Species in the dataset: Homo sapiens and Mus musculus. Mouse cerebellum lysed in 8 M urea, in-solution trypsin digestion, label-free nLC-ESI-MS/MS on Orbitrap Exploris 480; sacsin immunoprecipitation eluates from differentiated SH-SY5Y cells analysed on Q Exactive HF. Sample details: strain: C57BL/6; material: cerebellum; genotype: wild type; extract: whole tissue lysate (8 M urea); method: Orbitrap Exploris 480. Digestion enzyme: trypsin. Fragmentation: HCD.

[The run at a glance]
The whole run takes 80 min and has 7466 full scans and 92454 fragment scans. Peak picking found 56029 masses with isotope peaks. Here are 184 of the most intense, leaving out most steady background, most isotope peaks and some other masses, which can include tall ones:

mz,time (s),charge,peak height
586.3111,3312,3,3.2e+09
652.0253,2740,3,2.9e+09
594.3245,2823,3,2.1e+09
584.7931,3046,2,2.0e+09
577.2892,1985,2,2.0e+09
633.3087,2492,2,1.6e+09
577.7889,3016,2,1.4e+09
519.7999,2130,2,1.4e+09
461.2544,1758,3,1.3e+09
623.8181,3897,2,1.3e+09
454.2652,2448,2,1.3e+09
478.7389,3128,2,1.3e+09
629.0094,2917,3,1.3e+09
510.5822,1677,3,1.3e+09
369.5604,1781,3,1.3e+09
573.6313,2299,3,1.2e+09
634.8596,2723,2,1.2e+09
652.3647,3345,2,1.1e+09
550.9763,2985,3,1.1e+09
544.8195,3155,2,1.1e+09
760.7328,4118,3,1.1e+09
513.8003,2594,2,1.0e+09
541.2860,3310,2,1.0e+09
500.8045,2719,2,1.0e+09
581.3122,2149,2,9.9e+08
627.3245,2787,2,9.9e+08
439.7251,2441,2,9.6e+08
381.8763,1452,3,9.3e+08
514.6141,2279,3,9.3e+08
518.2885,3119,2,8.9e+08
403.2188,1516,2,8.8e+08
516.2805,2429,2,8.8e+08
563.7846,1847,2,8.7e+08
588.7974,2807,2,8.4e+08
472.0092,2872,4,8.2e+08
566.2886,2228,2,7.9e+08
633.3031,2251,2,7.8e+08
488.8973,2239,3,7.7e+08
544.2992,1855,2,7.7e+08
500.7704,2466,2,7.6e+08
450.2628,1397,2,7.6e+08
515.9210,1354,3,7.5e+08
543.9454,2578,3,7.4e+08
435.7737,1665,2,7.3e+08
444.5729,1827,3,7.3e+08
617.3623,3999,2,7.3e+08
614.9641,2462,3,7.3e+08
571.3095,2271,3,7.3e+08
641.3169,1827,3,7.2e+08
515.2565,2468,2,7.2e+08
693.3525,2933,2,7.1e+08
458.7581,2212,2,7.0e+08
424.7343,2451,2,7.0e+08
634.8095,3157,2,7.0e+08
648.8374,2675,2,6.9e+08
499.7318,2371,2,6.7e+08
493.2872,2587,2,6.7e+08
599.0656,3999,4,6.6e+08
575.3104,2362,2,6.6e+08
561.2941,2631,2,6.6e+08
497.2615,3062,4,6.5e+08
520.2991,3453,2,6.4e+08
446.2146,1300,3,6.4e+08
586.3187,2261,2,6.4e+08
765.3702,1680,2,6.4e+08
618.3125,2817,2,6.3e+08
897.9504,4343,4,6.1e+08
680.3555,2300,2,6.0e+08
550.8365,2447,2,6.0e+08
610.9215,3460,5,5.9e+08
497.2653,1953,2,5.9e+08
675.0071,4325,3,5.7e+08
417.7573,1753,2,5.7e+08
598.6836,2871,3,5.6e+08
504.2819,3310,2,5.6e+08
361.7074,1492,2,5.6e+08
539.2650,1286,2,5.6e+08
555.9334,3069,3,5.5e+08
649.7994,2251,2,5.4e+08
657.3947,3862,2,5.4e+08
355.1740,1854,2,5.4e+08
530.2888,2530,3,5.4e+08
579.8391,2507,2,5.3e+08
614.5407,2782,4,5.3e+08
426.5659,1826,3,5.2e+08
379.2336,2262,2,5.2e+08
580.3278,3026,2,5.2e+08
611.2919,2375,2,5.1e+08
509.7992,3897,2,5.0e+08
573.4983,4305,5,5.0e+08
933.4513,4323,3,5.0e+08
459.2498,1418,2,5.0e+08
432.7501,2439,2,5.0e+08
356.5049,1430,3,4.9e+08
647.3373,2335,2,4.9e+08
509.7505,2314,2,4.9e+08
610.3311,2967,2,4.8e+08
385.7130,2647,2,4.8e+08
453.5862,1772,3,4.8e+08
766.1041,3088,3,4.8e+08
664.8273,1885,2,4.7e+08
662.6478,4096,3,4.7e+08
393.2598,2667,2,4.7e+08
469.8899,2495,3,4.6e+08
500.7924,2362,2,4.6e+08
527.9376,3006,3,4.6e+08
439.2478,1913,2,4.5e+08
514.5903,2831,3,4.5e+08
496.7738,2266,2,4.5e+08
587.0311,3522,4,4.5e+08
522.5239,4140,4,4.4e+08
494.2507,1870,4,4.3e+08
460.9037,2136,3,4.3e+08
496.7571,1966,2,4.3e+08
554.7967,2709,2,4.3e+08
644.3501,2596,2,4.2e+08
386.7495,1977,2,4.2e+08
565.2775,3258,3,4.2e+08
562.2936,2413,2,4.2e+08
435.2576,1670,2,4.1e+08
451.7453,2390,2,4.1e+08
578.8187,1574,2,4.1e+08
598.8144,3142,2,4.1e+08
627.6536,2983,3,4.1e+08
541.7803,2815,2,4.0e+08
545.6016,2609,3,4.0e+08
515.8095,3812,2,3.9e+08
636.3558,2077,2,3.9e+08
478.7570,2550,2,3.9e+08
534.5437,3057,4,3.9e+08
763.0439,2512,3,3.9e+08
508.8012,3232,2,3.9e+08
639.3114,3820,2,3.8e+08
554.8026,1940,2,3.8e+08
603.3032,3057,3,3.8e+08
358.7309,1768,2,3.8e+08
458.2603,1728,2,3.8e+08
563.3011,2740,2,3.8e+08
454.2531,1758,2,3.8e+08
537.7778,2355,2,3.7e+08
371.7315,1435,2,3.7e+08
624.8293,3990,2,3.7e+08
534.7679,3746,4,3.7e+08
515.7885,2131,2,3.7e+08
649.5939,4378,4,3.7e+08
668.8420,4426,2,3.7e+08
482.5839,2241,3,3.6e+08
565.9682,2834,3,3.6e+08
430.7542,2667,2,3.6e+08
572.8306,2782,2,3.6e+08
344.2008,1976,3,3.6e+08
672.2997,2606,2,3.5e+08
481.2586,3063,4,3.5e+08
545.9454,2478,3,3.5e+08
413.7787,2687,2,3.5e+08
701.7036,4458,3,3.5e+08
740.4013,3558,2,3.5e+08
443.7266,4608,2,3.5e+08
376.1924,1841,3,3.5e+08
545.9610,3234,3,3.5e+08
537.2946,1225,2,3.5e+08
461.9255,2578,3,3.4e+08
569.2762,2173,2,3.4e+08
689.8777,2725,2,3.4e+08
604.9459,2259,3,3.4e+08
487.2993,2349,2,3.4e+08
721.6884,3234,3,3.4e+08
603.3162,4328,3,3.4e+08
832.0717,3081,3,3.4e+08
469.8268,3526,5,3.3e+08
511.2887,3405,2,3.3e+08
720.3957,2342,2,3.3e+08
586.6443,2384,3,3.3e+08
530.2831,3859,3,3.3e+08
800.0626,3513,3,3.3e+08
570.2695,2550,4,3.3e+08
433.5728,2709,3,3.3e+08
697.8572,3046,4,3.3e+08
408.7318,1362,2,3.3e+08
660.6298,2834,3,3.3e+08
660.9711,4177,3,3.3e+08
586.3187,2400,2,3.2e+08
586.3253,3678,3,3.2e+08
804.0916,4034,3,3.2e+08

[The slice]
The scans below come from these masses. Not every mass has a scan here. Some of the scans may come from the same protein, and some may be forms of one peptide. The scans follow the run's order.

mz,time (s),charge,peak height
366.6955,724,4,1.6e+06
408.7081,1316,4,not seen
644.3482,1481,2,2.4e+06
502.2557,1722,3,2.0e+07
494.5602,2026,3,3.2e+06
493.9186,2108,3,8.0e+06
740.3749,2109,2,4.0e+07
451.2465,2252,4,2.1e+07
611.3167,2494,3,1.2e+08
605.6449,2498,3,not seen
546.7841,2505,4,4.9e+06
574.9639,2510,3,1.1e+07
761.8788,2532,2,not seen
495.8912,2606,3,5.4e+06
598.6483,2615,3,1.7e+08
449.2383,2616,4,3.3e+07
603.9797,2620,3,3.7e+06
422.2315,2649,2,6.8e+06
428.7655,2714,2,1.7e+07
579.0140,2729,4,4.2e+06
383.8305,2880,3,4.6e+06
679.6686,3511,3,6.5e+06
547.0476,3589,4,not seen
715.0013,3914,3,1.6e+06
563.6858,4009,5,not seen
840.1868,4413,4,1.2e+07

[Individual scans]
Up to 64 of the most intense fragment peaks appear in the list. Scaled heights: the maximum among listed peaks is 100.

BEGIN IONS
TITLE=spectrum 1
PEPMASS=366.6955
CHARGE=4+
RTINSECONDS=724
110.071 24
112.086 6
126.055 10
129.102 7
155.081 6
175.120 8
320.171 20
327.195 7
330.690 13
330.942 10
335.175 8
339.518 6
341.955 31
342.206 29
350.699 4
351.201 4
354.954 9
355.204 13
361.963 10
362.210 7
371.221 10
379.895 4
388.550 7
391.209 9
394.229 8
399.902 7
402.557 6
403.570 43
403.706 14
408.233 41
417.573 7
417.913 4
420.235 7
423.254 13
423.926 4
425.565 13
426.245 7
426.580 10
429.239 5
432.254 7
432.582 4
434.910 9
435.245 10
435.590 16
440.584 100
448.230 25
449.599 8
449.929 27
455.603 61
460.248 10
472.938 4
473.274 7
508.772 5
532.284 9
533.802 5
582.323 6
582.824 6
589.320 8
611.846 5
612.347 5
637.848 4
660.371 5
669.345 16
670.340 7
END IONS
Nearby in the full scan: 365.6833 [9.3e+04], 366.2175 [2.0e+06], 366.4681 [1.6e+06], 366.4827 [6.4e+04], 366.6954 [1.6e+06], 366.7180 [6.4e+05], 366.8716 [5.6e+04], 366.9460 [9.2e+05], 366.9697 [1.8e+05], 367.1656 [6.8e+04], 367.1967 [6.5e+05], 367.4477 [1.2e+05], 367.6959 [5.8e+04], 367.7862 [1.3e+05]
Peptide: RYAGPLHHQTQR
Estimated probability: 99%
From: ELAV-like protein 3 (Elavl3, Q60900)
Fragment annotation: 175.120: y1; 532.284: y4; 669.345: y5; 335.175: y5 2+; 403.706: y6 2+; 460.248: y7 2+; 508.772: y8 2+; 339.518: y8 3+; 320.171: b2; 391.209: b3; 448.230: b4; 420.235: a4; 110.071: immonium H; 112.086: immonium R-NH3

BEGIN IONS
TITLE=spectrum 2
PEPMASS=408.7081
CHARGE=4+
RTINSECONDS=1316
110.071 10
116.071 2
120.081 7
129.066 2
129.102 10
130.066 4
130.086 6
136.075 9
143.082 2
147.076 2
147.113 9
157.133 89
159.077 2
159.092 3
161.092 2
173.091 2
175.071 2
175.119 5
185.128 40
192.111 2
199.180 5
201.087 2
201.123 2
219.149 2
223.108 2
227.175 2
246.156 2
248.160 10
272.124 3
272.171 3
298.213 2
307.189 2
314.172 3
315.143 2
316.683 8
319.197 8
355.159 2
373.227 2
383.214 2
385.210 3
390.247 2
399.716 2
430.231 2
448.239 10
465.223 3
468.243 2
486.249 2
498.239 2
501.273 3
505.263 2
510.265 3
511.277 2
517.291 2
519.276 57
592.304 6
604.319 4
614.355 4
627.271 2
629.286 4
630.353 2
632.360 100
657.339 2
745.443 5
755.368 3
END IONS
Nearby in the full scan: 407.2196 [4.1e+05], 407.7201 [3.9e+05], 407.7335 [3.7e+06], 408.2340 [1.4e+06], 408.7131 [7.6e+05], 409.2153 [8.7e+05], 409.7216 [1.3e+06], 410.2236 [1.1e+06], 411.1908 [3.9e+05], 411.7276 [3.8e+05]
Peptide: VRFNSVSSYSDSRK
Estimated probability: 90%
From: Nitric oxide synthase 1 (Nos1, Q9Z0J4)
Fragment annotation: 147.113: y1; 390.247: y3; 592.304: y5; 755.368: y6; 465.223: y8 2+; 517.291: b4; 604.319: b5; 129.102: y1-H2O; 130.086: y1-NH3; 120.081: b2-NH3 2+; 430.231: b8-H2O 2+; 136.075: immonium Y

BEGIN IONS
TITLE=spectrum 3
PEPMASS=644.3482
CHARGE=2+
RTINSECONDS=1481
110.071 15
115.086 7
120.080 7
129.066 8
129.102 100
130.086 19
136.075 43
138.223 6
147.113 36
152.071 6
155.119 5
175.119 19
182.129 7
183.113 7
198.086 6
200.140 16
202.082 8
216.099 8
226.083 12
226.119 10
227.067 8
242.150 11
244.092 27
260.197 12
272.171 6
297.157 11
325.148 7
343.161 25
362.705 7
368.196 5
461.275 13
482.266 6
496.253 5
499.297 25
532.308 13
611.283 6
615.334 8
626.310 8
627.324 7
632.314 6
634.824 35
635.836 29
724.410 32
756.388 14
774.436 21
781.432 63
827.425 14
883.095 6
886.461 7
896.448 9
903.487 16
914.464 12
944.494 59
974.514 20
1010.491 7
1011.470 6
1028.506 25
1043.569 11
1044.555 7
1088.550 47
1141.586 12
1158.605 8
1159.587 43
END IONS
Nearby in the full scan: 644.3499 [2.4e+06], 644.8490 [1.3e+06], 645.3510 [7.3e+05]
Peptide: KANAEELASNLK
Estimated probability: 99%
From: ATP-dependent RNA helicase DDX42 (Ddx42, Q810A7)
Fragment annotation: 147.113: y1; 260.197: y2; 461.275: y4; 532.308: y5; 774.436: y7; 903.487: y8; 974.514: y9; 1088.550: y10; 1159.587: y11; 200.140: b2; 756.388: b7; 827.425: b8; 914.464: b9; 1028.506: b10; 1141.586: b11; 129.102: y1-H2O; 130.086: y1-NH3; 886.461: y8-NH3; 182.129: b2-H2O; 183.113: b2-NH3; 297.157: b3-NH3; 368.196: b4-NH3; 496.253: b5-H2O; 896.448: b9-H2O; 1010.491: b10-H2O; 1011.470: b10-NH3; 635.836: prec-NH3 2+; 202.082: internal-SN

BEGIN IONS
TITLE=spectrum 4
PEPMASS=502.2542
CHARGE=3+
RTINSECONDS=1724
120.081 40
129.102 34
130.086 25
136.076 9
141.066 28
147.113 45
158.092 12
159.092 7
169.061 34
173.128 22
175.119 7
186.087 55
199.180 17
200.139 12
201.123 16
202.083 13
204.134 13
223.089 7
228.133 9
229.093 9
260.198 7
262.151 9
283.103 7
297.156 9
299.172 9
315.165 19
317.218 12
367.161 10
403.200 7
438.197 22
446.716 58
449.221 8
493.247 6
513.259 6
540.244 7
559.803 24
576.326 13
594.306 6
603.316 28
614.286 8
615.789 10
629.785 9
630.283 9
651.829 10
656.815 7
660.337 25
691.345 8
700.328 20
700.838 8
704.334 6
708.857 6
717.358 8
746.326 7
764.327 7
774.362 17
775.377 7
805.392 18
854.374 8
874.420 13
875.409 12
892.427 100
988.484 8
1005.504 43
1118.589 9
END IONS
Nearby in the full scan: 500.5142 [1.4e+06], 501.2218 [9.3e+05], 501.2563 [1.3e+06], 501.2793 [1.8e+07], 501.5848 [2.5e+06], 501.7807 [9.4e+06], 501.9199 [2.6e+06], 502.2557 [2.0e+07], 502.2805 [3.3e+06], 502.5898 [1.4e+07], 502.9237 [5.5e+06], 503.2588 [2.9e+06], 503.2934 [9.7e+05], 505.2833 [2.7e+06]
Peptide: ANNSLISNDRSWK
Estimated probability: 99%
From: Nitric oxide synthase 1 (Nos1, Q9Z0J4)
Fragment annotation: 147.113: y1; 576.326: y4; 691.345: y5; 805.392: y6; 403.200: y6 2+; 892.427: y7; 446.716: y7 2+; 1005.504: y8; 1118.589: y9; 559.803: y9 2+; 603.316: y10 2+; 660.337: y11 2+; 717.358: y12 2+; 186.087: b2; 129.102: y1-H2O; 130.086: y1-NH3; 874.420: y7-H2O; 988.484: y8-NH3; 594.306: y10-H2O 2+; 651.829: y11-NH3 2+; 169.061: b2-NH3; 283.103: b3-NH3; 158.092: a2; 173.128: internal-SL-CO; 201.123: internal-SL; 202.083: internal-NS; 229.093: internal-NN; 297.156: internal-NSL-H2O; 315.165: internal-NSL; 159.092: immonium W

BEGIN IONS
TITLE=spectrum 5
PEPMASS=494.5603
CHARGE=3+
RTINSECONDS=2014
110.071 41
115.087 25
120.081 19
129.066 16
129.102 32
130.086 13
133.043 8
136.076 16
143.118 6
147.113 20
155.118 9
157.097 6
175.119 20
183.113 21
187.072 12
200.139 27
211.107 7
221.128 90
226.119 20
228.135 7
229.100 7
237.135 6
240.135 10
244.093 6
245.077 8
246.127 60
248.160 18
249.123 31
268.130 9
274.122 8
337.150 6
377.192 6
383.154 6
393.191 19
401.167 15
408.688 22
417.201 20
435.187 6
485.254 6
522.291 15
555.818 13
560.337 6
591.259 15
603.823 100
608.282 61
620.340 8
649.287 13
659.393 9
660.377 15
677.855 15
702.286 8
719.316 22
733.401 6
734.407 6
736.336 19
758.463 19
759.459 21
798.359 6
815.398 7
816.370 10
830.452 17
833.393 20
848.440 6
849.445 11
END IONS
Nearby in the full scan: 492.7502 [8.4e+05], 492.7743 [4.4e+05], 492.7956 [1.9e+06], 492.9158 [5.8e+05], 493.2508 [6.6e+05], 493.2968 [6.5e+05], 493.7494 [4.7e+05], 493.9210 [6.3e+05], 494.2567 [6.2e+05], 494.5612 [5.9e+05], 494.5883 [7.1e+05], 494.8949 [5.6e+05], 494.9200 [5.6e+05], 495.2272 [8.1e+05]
Peptide: TFEGVDPQNTSMR
Estimated probability: 99%
From: Rab GDP dissociation inhibitor alpha (Gdi1, P50396)
Fragment annotation: 175.119: y1; 393.191: y3; 608.282: y5; 736.336: y6; 833.393: y7; 417.201: y7 2+; 249.123: b2; 435.187: b4; 649.287: b6; 591.259: y5-NH3; 719.316: y6-NH3; 816.370: y7-NH3; 408.688: y7-NH3 2+; 221.128: a2; 401.167: internal-EGVD; 120.081: immonium F

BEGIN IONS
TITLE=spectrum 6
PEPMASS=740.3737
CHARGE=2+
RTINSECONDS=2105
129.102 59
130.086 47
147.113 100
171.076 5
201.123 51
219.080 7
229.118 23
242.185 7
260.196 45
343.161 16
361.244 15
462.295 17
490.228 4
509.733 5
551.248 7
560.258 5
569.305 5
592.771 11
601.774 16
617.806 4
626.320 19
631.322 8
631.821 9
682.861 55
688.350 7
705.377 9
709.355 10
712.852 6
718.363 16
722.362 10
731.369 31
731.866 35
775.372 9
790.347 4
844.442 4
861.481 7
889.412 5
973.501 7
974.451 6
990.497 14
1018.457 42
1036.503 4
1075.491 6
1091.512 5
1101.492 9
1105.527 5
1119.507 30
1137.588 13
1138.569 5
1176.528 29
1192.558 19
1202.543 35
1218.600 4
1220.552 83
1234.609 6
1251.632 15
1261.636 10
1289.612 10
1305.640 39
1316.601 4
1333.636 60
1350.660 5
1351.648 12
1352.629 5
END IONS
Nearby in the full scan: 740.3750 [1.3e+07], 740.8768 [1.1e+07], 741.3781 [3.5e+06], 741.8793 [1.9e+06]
Peptide: DLNFERGGETTLK
Estimated probability: 99%
From: Protein NDRG2 (Ndrg2, Q9QYG0)
Fragment annotation: 147.113: y1; 260.196: y2; 361.244: y3; 462.295: y4; 705.377: y7; 861.481: y8; 1137.588: y10; 1251.632: y11; 626.320: y11 2+; 682.861: y12 2+; 229.118: b2; 343.161: b3; 490.228: b4; 775.372: b6; 889.412: b8; 1018.457: b9; 509.733: b9 2+; 1119.507: b10; 560.258: b10 2+; 1220.552: b11; 1333.636: b12; 129.102: y1-H2O; 130.086: y1-NH3; 242.185: y2-H2O; 688.350: y7-NH3; 973.501: y9-NH3; 1234.609: y11-NH3; 617.806: y11-NH3 2+; 1101.492: b10-H2O; 551.248: b10-H2O 2+; 1202.543: b11-H2O; 601.774: b11-H2O 2+; 1316.601: b12-NH3; 201.123: a2; 1091.512: a10; 1192.558: a11; 1305.640: a12; 731.369: prec-H2O 2+; 731.866: prec-NH3 2+

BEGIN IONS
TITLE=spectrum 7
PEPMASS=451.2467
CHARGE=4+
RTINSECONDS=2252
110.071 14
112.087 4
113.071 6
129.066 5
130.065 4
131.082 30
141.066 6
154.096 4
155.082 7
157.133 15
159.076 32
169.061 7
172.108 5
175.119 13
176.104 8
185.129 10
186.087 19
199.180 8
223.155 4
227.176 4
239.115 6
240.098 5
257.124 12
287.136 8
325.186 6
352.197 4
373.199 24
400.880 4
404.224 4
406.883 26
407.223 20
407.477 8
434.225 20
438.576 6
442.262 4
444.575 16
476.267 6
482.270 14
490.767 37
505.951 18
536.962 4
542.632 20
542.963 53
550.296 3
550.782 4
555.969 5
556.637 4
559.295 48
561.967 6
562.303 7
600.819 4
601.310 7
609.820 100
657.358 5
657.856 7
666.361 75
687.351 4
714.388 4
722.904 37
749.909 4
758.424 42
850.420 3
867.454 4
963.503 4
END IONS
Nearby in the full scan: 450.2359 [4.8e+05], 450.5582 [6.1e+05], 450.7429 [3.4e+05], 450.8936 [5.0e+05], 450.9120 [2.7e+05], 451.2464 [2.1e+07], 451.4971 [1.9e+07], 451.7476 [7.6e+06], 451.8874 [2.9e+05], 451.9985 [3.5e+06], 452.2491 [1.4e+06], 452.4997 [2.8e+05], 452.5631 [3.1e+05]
Peptide: TGQALLTHLYQSSARR
Estimated probability: 99%
From: ELAV-like protein 3 (Elavl3, Q60900)
Fragment annotation: 175.119: y1; 434.225: y7 2+; 490.767: y8 2+; 559.295: y9 2+; 373.199: y9 3+; 609.820: y10 2+; 406.883: y10 3+; 666.361: y11 2+; 444.575: y11 3+; 722.904: y12 2+; 482.270: y12 3+; 758.424: y13 2+; 505.951: y13 3+; 159.076: b2; 287.136: b3; 687.351: y6-NH3; 850.420: y7-NH3; 963.503: y8-NH3; 550.296: y9-H2O 2+; 550.782: y9-NH3 2+; 600.819: y10-H2O 2+; 601.310: y10-NH3 2+; 714.388: y12-NH3 2+; 749.909: y13-NH3 2+; 141.066: b2-H2O; 131.082: a2; 157.133: internal-AL-CO; 185.129: internal-AL; 186.087: internal-GQ; 199.180: internal-LL-CO; 227.176: internal-LL; 239.115: internal-TH; 257.124: internal-GQA; 352.197: internal-LTH; 110.071: immonium H; 112.087: immonium R-NH3

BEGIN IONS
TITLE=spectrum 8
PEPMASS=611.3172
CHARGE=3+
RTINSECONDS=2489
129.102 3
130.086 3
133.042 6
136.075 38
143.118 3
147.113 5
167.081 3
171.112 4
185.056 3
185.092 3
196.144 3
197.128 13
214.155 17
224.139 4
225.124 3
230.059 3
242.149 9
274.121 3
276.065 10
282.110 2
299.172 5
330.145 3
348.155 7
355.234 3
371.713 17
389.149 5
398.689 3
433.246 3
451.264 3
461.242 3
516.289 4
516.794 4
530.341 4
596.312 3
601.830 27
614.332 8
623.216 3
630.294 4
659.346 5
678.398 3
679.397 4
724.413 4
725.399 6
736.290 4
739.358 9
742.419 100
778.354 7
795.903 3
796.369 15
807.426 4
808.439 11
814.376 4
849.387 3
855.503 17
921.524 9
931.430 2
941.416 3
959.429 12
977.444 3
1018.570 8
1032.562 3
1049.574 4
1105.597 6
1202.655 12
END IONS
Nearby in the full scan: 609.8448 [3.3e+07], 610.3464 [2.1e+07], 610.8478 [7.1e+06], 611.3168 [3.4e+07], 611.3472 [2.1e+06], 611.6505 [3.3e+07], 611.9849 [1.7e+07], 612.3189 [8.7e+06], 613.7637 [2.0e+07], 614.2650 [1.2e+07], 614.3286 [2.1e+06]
Peptide: QLIC(+57.02)DPSYIPDRVQK
Estimated probability: 99%
From: Rab GDP dissociation inhibitor alpha (Gdi1, P50396)
Fragment annotation: 147.113: y1; 530.341: y4; 742.419: y6; 371.713: y6 2+; 855.503: y7; 1018.570: y8; 1105.597: y9; 1202.655: y10; 601.830: y10 2+; 659.346: y11 2+; 739.358: y12 2+; 795.903: y13 2+; 242.149: b2; 355.234: b3; 630.294: b5; 814.376: b7; 977.444: b8; 129.102: y1-H2O; 130.086: y1-NH3; 724.413: y6-H2O; 725.399: y6-NH3; 224.139: b2-H2O; 225.124: b2-NH3; 796.369: b7-H2O; 959.429: b8-H2O; 214.155: a2; 167.081: internal-PS-H2O; 185.092: internal-PS; 274.121: internal-IC(+57.02); 276.065: internal-C(+57.02)D; 330.145: internal-PSY-H2O; 348.155: internal-PSY; 389.149: internal-IC(+57.02)D; 461.242: internal-PSYI; 596.312: internal-PDRVQ; 133.042: immonium C(cam); 136.075: immonium Y

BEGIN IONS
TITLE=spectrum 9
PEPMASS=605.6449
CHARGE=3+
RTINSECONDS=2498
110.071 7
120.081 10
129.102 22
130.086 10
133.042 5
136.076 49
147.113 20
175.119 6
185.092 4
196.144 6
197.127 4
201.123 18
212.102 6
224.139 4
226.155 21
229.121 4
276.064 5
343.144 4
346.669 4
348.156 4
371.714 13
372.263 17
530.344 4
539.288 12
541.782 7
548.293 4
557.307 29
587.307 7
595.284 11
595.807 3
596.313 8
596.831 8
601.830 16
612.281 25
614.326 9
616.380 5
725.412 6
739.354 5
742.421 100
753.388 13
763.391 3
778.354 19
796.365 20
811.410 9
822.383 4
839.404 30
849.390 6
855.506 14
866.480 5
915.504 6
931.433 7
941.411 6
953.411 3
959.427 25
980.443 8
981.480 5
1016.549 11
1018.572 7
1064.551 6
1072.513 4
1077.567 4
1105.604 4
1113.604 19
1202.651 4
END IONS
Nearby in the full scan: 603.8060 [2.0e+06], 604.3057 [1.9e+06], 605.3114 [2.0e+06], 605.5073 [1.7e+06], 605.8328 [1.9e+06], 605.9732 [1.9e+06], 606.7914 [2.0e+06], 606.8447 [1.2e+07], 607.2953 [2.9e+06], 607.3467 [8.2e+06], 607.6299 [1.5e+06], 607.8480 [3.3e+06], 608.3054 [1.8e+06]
Relative to scan 8, this peptide measures about 17.02 Da lighter. Recurring here: scan 8's y6, y6 2+, y7, y8, y9, y10, y10 2+ and y12 2+.
Peptide: (-17.03)-QLIC(+57.02)DPSYIPDRVQK
Estimated probability: 90%
From: Rab GDP dissociation inhibitor alpha (Gdi1, P50396)
Fragment annotation: 147.113: y1; 530.344: y4; 742.421: y6; 371.714: y6 2+; 855.506: y7; 1018.572: y8; 1105.604: y9; 1202.651: y10; 601.830: y10 2+; 739.354: y12 2+; 129.102: y1-H2O; 130.086: y1-NH3; 197.127: a2; 348.156: internal-PSY; 596.313: internal-PDRVQ; 133.042: immonium C(cam); 136.076: immonium Y

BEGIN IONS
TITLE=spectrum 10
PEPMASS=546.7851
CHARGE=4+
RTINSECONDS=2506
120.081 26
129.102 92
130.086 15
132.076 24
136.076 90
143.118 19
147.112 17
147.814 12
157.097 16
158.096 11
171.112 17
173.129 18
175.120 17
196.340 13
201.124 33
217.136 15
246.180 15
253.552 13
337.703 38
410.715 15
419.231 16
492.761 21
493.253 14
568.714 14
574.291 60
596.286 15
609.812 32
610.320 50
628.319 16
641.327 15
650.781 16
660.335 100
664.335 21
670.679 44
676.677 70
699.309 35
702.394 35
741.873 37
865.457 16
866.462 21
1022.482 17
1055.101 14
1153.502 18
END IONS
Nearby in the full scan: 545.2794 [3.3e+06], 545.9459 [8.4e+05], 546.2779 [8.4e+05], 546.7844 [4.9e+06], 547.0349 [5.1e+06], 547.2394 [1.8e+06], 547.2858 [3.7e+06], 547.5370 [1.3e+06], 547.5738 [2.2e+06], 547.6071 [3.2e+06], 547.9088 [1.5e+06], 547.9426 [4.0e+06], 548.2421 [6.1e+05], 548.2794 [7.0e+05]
Peptide: GVFRELYTAYSREPDRPK
Estimated probability: 90%
From: Nitric oxide synthase 1 (Nos1, Q9Z0J4)
Fragment annotation: 147.112: y1; 492.761: y8 2+; 574.291: y9 2+; 609.812: y10 2+; 660.335: y11 2+; 741.873: y12 2+; 676.677: y16 3+; 157.097: b2; 702.394: b6; 865.457: b7; 130.086: y1-NH3; 129.102: a2; 120.081: immonium F; 136.076: immonium Y

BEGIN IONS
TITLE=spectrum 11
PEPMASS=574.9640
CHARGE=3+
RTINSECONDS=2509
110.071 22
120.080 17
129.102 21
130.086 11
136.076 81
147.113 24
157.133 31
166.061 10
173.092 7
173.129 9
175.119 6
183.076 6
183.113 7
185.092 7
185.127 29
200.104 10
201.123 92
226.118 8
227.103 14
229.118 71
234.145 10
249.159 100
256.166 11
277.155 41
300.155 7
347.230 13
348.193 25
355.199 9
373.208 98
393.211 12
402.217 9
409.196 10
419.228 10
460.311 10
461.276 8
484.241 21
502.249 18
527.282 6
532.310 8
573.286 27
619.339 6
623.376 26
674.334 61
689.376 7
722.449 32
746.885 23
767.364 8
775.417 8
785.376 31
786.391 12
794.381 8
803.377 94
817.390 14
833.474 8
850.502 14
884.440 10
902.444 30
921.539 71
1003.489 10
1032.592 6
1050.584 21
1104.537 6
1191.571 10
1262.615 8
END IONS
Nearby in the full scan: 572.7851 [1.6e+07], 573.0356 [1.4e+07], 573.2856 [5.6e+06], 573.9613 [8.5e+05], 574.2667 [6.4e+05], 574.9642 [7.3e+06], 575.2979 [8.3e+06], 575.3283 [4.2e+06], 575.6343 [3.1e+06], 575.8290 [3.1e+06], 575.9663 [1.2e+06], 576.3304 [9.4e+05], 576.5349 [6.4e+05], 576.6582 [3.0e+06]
Peptide: YIAIASTTVETAEPEK
Estimated probability: 99%
From: Rab GDP dissociation inhibitor alpha (Gdi1, P50396)
Fragment annotation: 147.113: y1; 373.208: y3; 502.249: y4; 573.286: y5; 674.334: y6; 803.377: y7; 902.444: y8; 1003.489: y9; 1104.537: y10; 1191.571: y11; 1262.615: y12; 277.155: b2; 348.193: b3; 461.276: b4; 532.310: b5; 619.339: b6; 129.102: y1-H2O; 130.086: y1-NH3; 355.199: y3-H2O; 484.241: y4-H2O; 884.440: y8-H2O; 249.159: a2; 157.133: internal-IA-CO; 173.092: internal-TA; 173.129: internal-TV-CO; 183.113: internal-TV-H2O; 185.127: internal-IA; 201.123: internal-TV; 227.103: internal-EP; 256.166: internal-AIA; 136.076: immonium Y
Probable co-eluting peptide: VEAQVYILSK, charge 2, m/z 575.33; its peaks: 229.118: b2; 234.145: y2; 300.155: b3; 347.230: y3; 460.311: y4; 527.282: b5; 623.376: y5; 850.502: y7; 921.539: y8; 1050.584: y9

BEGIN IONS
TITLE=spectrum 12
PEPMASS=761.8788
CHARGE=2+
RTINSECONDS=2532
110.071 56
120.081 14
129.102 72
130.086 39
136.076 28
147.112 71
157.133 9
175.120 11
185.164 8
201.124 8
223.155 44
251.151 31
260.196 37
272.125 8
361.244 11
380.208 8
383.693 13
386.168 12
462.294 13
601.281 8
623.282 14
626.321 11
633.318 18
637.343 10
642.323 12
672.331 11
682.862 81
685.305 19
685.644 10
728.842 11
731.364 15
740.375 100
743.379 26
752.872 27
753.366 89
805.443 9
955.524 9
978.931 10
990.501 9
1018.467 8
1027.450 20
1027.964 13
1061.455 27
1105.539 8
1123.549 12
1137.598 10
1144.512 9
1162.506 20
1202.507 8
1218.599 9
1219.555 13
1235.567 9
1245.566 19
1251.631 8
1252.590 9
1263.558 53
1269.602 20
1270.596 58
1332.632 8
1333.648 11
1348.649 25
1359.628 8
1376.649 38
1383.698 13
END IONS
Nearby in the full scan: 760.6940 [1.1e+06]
Compared with scan 6, the neutral mass is about 43.01 Da heavier. Recurring here: that scan's y1, y2, y3, y4, y10, y11, y11 2+ and y12 2+. Shifted by that mass: that scan's b2 to 272.125, b3 to 386.168, b9 to 1061.455, b10 to 1162.506, b11 to 1263.558.
Peptide: (+43.01)-DLNFERGGETTLK
Estimated probability: 80%
From: Protein NDRG2 (Ndrg2, Q9QYG0), if the peptide is right
Fragment annotation: 147.112: y1; 260.196: y2; 361.244: y3; 462.294: y4; 1137.598: y10; 1251.631: y11; 626.321: y11 2+; 682.862: y12 2+; 272.125: b2; 386.168: b3; 1061.455: b9; 1162.506: b10; 1263.558: b11; 1376.649: b12; 129.102: y1-H2O; 130.086: y1-NH3; 1144.512: b10-H2O; 1245.566: b11-H2O; 623.282: b11-H2O 2+; 1359.628: b12-NH3; 1235.567: a11; 1348.649: a12; 752.872: prec-H2O 2+; 753.366: prec-NH3 2+; 120.081: immonium F

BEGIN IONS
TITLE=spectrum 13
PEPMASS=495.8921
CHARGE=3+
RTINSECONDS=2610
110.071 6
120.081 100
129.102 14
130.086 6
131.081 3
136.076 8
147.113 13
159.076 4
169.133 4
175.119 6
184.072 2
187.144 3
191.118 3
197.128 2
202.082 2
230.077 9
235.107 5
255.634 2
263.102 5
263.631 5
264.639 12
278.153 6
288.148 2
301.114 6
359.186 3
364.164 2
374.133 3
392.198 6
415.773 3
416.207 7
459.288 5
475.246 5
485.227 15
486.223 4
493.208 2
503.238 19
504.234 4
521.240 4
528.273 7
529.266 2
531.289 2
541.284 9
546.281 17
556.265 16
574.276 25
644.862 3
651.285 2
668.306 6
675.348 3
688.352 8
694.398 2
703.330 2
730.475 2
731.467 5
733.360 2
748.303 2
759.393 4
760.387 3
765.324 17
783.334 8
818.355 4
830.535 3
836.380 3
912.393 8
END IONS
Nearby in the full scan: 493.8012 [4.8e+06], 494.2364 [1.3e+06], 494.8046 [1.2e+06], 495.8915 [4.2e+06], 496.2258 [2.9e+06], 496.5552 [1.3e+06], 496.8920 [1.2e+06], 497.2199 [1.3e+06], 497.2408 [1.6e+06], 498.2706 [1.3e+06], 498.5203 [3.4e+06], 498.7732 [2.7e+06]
Peptide: none found

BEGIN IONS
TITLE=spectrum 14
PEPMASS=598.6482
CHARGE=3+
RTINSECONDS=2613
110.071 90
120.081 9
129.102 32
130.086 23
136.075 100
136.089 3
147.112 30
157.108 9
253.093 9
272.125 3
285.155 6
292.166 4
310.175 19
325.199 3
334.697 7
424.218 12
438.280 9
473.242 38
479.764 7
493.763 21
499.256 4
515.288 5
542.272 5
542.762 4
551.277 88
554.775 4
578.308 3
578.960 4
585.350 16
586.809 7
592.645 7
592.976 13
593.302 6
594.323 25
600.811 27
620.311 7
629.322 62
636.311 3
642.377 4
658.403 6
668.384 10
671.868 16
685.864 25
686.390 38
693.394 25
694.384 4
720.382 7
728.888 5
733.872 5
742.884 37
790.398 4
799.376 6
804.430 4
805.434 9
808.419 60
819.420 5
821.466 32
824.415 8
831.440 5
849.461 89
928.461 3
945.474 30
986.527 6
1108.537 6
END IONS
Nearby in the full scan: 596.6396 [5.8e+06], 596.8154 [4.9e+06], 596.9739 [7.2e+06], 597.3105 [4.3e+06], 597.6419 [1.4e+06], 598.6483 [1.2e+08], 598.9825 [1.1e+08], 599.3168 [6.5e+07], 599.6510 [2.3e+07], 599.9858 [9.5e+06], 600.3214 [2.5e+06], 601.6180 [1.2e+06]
Peptide: RPAIFTYHDVGLNYK
Estimated probability: 99%
From: Protein NDRG2 (Ndrg2, Q9QYG0)
Fragment annotation: 147.112: y1; 310.175: y2; 424.218: y3; 594.323: y5; 693.394: y6; 808.419: y7; 945.474: y8; 473.242: y8 2+; 1108.537: y9; 554.775: y9 2+; 819.420: y14 2+; 325.199: b3; 438.280: b4; 585.350: b5; 849.461: b7; 986.527: b8; 493.763: b8 2+; 551.277: b9 2+; 600.811: b10 2+; 629.322: b11 2+; 685.864: b12 2+; 742.884: b13 2+; 824.415: b14 2+; 129.102: y1-H2O; 130.086: y1-NH3; 292.166: y2-H2O; 668.384: b6-H2O; 334.697: b6-H2O 2+; 542.272: b9-H2O 2+; 542.762: b9-NH3 2+; 620.311: b11-H2O 2+; 821.466: a7; 592.645: prec-H2O 3+; 592.976: prec-NH3 3+; 253.093: internal-HD; 272.125: internal-DVG; 285.155: internal-GLN; 110.071: immonium H; 120.081: immonium F; 136.075: immonium Y

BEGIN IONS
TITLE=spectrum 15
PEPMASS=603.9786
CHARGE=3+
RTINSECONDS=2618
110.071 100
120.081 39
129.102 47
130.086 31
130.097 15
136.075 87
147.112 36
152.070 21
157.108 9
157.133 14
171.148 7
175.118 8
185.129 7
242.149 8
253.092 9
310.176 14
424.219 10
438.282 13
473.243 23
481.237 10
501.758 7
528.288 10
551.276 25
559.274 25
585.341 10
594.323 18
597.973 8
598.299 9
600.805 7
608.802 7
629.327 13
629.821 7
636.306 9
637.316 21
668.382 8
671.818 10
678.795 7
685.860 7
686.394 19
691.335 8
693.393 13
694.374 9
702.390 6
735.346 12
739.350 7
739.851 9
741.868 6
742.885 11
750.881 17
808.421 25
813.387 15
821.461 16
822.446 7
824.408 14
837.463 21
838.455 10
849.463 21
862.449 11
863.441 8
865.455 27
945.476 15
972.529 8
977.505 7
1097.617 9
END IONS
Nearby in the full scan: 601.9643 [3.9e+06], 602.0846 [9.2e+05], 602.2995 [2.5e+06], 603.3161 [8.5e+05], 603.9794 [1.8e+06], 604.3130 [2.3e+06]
Peptide: unidentified

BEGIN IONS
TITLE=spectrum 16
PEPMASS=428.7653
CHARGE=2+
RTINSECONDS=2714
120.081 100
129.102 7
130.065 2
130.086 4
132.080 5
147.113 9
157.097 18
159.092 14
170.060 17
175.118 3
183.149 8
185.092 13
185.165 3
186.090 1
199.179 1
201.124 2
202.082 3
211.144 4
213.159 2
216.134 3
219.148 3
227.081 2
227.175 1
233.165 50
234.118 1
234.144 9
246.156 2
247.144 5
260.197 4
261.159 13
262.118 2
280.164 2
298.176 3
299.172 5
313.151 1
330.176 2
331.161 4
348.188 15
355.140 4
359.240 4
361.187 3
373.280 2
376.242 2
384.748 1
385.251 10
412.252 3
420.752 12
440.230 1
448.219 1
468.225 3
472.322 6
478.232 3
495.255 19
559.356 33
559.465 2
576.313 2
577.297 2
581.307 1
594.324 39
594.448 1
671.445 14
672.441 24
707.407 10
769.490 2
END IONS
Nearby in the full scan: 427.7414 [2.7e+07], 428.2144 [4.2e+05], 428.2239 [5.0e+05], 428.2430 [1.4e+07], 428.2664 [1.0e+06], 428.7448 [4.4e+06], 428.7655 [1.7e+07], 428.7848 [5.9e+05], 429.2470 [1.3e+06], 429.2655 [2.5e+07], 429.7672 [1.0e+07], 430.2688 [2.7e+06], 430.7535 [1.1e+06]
Peptide: SPLSLIAR
Estimated probability: 99%
From: ELAV-like protein 3 (Elavl3, Q60900)
Fragment annotation: 175.118: y1; 246.156: y2; 359.240: y3; 472.322: y4; 559.356: y5; 672.441: y6; 769.490: y7; 385.251: y7 2+; 185.092: b2; 298.176: b3; 376.242: y7-H2O 2+; 280.164: b3-H2O; 157.097: a2

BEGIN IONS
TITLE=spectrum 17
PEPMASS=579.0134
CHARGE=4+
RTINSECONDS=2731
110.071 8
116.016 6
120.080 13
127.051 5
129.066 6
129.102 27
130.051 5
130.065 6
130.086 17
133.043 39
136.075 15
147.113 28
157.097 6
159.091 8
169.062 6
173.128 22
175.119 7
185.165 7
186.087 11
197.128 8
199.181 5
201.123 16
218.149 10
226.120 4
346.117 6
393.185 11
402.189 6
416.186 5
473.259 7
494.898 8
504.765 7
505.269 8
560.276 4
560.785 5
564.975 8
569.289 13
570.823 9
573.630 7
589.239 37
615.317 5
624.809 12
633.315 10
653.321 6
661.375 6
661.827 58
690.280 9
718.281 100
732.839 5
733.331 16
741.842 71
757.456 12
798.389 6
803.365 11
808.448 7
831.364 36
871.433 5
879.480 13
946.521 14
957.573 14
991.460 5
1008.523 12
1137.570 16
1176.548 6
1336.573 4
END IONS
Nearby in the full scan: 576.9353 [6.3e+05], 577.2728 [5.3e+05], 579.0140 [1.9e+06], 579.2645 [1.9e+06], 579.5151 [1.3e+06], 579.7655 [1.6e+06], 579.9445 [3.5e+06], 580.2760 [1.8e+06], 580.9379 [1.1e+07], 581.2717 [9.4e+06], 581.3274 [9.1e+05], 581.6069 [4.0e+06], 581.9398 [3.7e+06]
Peptide: MREGDELC(+57.02)GQEEAFRTWAK
Estimated probability: 99%
From: Nitric oxide synthase 1 (Nos1, Q9Z0J4)
Fragment annotation: 147.113: y1; 218.149: y2; 661.375: y5; 808.448: y6; 879.480: y7; 1008.523: y8; 504.765: y8 2+; 1137.570: y9; 569.289: y9 2+; 633.315: y10 2+; 661.827: y11 2+; 741.842: y12 2+; 494.898: y12 3+; 798.389: y13 2+; 589.239: b5; 718.281: b6; 831.364: b7; 416.186: b7 2+; 129.102: y1-H2O; 130.086: y1-NH3; 201.123: y2-NH3; 560.276: y9-H2O 2+; 732.839: y12-H2O 2+; 733.331: y12-NH3 2+; 803.365: a7; 186.087: internal-GQ; 346.117: internal-C(+57.02)GQ; 120.080: immonium F; 133.043: immonium C(cam); 159.091: immonium W; 505.269: y8 2+ M+1

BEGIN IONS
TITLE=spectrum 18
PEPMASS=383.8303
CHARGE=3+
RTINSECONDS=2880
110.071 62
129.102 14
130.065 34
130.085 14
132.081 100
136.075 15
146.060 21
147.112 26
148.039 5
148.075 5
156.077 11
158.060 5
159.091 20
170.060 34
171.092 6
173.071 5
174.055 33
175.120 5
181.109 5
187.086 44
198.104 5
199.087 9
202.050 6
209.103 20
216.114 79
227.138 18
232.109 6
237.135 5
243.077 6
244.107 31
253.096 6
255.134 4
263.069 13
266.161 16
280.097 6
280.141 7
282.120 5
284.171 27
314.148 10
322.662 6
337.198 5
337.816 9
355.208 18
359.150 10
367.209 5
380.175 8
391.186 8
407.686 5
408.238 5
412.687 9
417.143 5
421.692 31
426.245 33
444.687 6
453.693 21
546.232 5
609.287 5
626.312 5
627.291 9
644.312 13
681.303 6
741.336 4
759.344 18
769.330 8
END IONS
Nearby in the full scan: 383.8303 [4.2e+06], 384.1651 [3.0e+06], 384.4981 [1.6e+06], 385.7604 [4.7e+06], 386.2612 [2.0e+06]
Peptide: GWM(+15.99)DW(+31.99)AAHK
Estimated probability: 90%
From: Protein NDRG2 (Ndrg2, Q9QYG0)
Fragment annotation: 147.112: y1; 284.171: y2; 355.208: y3; 426.245: y4; 644.312: y5; 322.662: y5 2+; 759.344: y6; 380.175: y6 2+; 453.693: y7 2+; 244.107: b2; 129.102: y1-H2O; 130.085: y1-NH3; 266.161: y2-H2O; 337.198: y3-H2O; 408.238: y4-H2O; 627.291: y5-NH3; 314.148: y5-NH3 2+; 741.336: y6-H2O; 421.692: y7-CH4SO 2+; 444.687: y7-H2O 2+; 216.114: a2; 181.109: internal-AH-CO; 209.103: internal-AH; 263.069: internal-M(+15.99)D; 280.141: internal-AAH; 110.071: immonium H; 159.091: immonium W

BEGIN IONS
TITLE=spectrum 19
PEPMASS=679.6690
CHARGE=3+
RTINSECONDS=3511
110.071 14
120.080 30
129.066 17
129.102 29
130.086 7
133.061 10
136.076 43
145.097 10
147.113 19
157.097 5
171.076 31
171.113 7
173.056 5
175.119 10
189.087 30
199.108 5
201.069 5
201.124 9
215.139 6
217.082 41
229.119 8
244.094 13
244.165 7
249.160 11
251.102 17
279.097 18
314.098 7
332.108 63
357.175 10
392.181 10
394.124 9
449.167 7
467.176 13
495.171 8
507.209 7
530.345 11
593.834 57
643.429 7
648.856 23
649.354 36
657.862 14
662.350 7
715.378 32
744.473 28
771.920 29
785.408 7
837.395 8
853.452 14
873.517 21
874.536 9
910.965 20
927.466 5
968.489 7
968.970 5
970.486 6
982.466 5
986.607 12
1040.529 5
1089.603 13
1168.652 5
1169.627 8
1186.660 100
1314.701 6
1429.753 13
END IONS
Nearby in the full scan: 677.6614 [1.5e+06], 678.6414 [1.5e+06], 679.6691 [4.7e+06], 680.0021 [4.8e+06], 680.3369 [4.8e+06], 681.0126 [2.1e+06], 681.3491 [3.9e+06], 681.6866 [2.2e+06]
Peptide: TDDYLDQPCLETINRIK
Estimated probability: 99%
From: Rab GDP dissociation inhibitor alpha (Gdi1, P50396)
Fragment annotation: 147.113: y1; 530.345: y4; 643.429: y5; 744.473: y6; 873.517: y7; 986.607: y8; 1089.603: y9; 1186.660: y10; 593.834: y10 2+; 657.862: y11 2+; 1429.753: y12; 715.378: y12 2+; 771.920: y13 2+; 853.452: y14 2+; 910.965: y15 2+; 968.489: y16 2+; 217.082: b2; 332.108: b3; 495.171: b4; 129.102: y1-H2O; 130.086: y1-NH3; 1168.652: y10-H2O; 1169.627: y10-NH3; 648.856: y11-H2O 2+; 649.354: y11-NH3 2+; 314.098: b3-H2O; 189.087: a2; 467.176: a4; 201.069: internal-PC; 201.124: internal-LD-CO; 215.139: internal-TI; 229.119: internal-LD; 244.094: internal-DQ; 251.102: internal-DY-CO; 279.097: internal-DY; 357.175: internal-LDQ; 392.181: internal-DYL; 394.124: internal-DDY; 507.209: internal-DDYL; 136.076: immonium Y

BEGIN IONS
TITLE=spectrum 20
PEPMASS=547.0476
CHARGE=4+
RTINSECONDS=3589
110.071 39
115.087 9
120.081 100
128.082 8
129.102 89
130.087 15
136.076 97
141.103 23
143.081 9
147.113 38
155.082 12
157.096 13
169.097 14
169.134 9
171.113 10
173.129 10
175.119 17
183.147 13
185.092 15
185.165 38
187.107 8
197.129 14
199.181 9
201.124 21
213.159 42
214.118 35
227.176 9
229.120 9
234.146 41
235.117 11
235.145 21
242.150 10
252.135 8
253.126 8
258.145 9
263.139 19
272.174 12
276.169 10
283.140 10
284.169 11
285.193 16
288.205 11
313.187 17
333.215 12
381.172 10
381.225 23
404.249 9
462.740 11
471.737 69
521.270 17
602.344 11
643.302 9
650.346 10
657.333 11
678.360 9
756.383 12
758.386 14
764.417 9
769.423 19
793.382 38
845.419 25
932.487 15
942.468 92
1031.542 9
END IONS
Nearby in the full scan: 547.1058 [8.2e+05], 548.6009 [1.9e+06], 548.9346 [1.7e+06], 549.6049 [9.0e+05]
Peptide: FKLPPGEYVLVPSTFEPHK
Estimated probability: 99%
From: Calpain-2 catalytic subunit (Capn2, O08529)
Fragment annotation: 147.113: y1; 284.169: y2; 381.225: y3; 657.333: y5; 758.386: y6; 845.419: y7; 942.468: y8; 471.737: y8 2+; 521.270: y9 2+; 276.169: b2; 769.423: b7; 932.487: b8; 1031.542: b9; 129.102: y1-H2O; 130.087: y1-NH3; 462.740: y8-H2O 2+; 235.145: b4-NH3 2+; 155.082: internal-PG; 157.096: internal-PS-CO; 169.134: internal-VP-CO; 185.092: internal-PS; 185.165: internal-VL-CO; 197.129: internal-VP; 213.159: internal-VL; 235.117: internal-PH; 252.135: internal-PPG; 263.139: internal-YV; 110.071: immonium H; 120.081: immonium F; 136.076: immonium Y

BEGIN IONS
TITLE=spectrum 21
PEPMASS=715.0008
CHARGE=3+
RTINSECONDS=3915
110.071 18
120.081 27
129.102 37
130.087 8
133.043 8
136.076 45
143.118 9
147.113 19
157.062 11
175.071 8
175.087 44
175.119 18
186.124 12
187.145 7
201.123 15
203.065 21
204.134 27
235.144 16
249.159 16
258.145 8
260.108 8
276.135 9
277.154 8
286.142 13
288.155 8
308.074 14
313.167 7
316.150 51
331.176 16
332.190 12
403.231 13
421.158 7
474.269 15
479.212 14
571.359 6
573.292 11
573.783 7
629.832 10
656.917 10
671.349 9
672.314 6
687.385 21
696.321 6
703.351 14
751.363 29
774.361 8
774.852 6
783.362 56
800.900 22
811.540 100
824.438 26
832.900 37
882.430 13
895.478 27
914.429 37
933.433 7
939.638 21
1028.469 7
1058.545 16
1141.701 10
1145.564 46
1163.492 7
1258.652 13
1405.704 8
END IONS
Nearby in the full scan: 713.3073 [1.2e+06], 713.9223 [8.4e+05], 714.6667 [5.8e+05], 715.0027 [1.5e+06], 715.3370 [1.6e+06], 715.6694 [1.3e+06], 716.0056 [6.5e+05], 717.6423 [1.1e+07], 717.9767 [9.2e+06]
Peptide: SDIYVC(+57.02)M(+15.99)ISYAHNVAAQGK
Estimated probability: 99%
From: Rab GDP dissociation inhibitor alpha (Gdi1, P50396)
Fragment annotation: 147.113: y1; 204.134: y2; 332.190: y3; 403.231: y4; 474.269: y5; 687.385: y7; 824.438: y8; 895.478: y9; 1058.545: y10; 1145.564: y11; 573.292: y11 2+; 1258.652: y12; 629.832: y12 2+; 1405.704: y13; 703.351: y13 2+; 783.362: y14 2+; 832.900: y15 2+; 914.429: y16 2+; 1028.469: y18 2+; 203.065: b2; 316.150: b3; 479.212: b4; 129.102: y1-H2O; 130.087: y1-NH3; 186.124: y2-H2O; 671.349: y13-CH4SO 2+; 751.363: y14-CH4SO 2+; 774.361: y14-H2O 2+; 774.852: y14-NH3 2+; 800.900: y15-CH4SO 2+; 882.430: y16-CH4SO 2+; 175.071: a2; 288.155: a3; 201.123: internal-IS; 249.159: internal-IY-CO; 260.108: internal-VC(+57.02); 277.154: internal-IY; 308.074: internal-C(+57.02)M(+15.99); 421.158: internal-C(+57.02)M(+15.99)I; 110.071: immonium H; 133.043: immonium C(cam); 136.076: immonium Y

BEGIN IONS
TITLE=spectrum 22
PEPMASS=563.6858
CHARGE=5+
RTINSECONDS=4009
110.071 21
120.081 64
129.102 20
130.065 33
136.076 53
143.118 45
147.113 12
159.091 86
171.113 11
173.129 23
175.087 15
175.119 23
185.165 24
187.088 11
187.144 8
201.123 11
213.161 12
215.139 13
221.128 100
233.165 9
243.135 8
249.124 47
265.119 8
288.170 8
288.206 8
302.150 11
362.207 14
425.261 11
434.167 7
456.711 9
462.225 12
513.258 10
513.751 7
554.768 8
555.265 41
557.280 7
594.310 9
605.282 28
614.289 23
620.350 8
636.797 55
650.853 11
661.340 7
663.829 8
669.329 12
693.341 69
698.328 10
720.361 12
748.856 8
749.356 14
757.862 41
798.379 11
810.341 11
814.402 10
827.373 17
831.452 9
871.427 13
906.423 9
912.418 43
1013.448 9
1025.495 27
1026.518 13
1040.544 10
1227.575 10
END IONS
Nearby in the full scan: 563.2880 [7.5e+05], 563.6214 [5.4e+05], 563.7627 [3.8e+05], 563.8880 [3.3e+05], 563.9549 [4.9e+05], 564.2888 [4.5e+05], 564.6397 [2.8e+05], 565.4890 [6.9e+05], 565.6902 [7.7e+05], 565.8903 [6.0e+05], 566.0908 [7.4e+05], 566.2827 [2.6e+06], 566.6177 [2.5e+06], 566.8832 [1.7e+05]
Peptide: GIIQHAPNLENIELYWNSYNNRR
Estimated probability: 99%
From: Protein NDRG2 (Ndrg2, Q9QYG0)
Fragment annotation: 175.119: y1; 462.225: y7 2+; 555.265: y8 2+; 636.797: y9 2+; 693.341: y10 2+; 757.862: y11 2+; 814.402: y12 2+; 871.427: y13 2+; 171.113: b2; 620.350: b6; 831.452: b8; 594.310: b11 2+; 650.853: b12 2+; 906.423: y7-NH3; 748.856: y11-H2O 2+; 749.356: y11-NH3 2+; 143.118: a2; 215.139: internal-LE-CO; 243.135: internal-LE; 110.071: immonium H; 136.076: immonium Y; 159.091: immonium W

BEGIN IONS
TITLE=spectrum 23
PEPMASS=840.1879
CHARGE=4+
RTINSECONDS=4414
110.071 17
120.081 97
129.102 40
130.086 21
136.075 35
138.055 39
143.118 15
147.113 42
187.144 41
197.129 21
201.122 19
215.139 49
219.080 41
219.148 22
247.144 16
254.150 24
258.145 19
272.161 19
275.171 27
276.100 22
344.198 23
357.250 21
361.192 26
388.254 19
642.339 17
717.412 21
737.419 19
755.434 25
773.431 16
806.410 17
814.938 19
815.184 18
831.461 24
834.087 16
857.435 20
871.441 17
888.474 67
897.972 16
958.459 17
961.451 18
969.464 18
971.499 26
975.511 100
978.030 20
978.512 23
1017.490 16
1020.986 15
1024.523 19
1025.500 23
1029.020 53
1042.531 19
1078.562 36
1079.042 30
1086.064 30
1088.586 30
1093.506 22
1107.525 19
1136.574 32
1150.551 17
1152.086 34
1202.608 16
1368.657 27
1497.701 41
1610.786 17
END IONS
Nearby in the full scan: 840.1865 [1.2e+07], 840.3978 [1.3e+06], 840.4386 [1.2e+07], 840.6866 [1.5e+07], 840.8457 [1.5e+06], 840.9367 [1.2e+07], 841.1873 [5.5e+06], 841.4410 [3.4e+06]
Peptide: LTGLTSSIPDMILGHLFSQEELSGNSELIQK
Estimated probability: 90%
From: Protein NDRG2 (Ndrg2, Q9QYG0)
Fragment annotation: 147.113: y1; 275.171: y2; 388.254: y3; 717.412: y6; 831.461: y7; 888.474: y8; 975.511: y9; 1088.586: y10; 215.139: b2; 272.161: b3; 773.431: b8; 129.102: y1-H2O; 130.086: y1-NH3; 258.145: y2-NH3; 871.441: y8-NH3; 197.129: b2-H2O; 254.150: b3-H2O; 642.339: b7-H2O; 755.434: b8-H2O; 187.144: a2; 201.122: internal-SI; 110.071: immonium H; 120.081: immonium F

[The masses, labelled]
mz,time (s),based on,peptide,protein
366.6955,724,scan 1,RYAGPLHHQTQR,Elavl3
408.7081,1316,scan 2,VRFNSVSSYSDSRK,Nos1
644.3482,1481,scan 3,KANAEELASNLK,Ddx42
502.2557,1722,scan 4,ANNSLISNDRSWK,Nos1
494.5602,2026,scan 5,TFEGVDPQNTSMR,Gdi1
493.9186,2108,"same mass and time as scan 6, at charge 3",DLNFERGGETTLK,Ndrg2
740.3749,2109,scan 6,DLNFERGGETTLK,Ndrg2
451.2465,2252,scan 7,TGQALLTHLYQSSARR,Elavl3
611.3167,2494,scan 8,QLIC(+57.02)DPSYIPDRVQK,Gdi1
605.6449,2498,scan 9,(-17.03)-QLIC(+57.02)DPSYIPDRVQK,Gdi1
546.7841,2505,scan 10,GVFRELYTAYSREPDRPK,Nos1
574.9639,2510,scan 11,YIAIASTTVETAEPEK,Gdi1
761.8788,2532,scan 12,(+43.01)-DLNFERGGETTLK (uncertain),"Ndrg2, if the peptide is right"
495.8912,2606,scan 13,unknown,-
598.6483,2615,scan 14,RPAIFTYHDVGLNYK,Ndrg2
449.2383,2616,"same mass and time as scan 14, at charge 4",RPAIFTYHDVGLNYK,Ndrg2
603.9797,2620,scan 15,unknown,-
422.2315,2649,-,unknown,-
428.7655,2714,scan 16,SPLSLIAR,Elavl3
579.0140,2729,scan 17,MREGDELC(+57.02)GQEEAFRTWAK,Nos1
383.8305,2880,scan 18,GWM(+15.99)DW(+31.99)AAHK,Ndrg2
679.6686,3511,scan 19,TDDYLDQPCLETINRIK,Gdi1
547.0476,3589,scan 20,FKLPPGEYVLVPSTFEPHK,Capn2
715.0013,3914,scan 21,SDIYVC(+57.02)M(+15.99)ISYAHNVAAQGK,Gdi1
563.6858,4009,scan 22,GIIQHAPNLENIELYWNSYNNRR,Ndrg2
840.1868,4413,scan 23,LTGLTSSIPDMILGHLFSQEELSGNSELIQK,Ndrg2

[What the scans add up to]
- Scans 1, 7 and 16: 3 peptides of ELAV-like protein 3 (Elavl3, Q60900). These scans cover residues 210-236 and 251-258 of its 367 residues.
- Scans 2, 4, 10 and 17: 4 peptides of Nitric oxide synthase 1 (Nos1, Q9Z0J4). These scans cover residues 843-856, 914-932, 953-965 and 1303-1320 of its 1429 residues.
- Scans 5, 8, 9, 11, 19 and 21: 5 peptides of Rab GDP dissociation inhibitor alpha (Gdi1, P50396). These scans cover residues 157-169, 194-210, 279-293 and 330-364 of its 447 residues.
- Scans 6, 14, 18, 22 and 23: 5 peptides of Protein NDRG2 (Ndrg2, Q9QYG0). These scans cover residues 62-76, 177-216 and 219-254 of its 371 residues. Scan 12 may belong here too.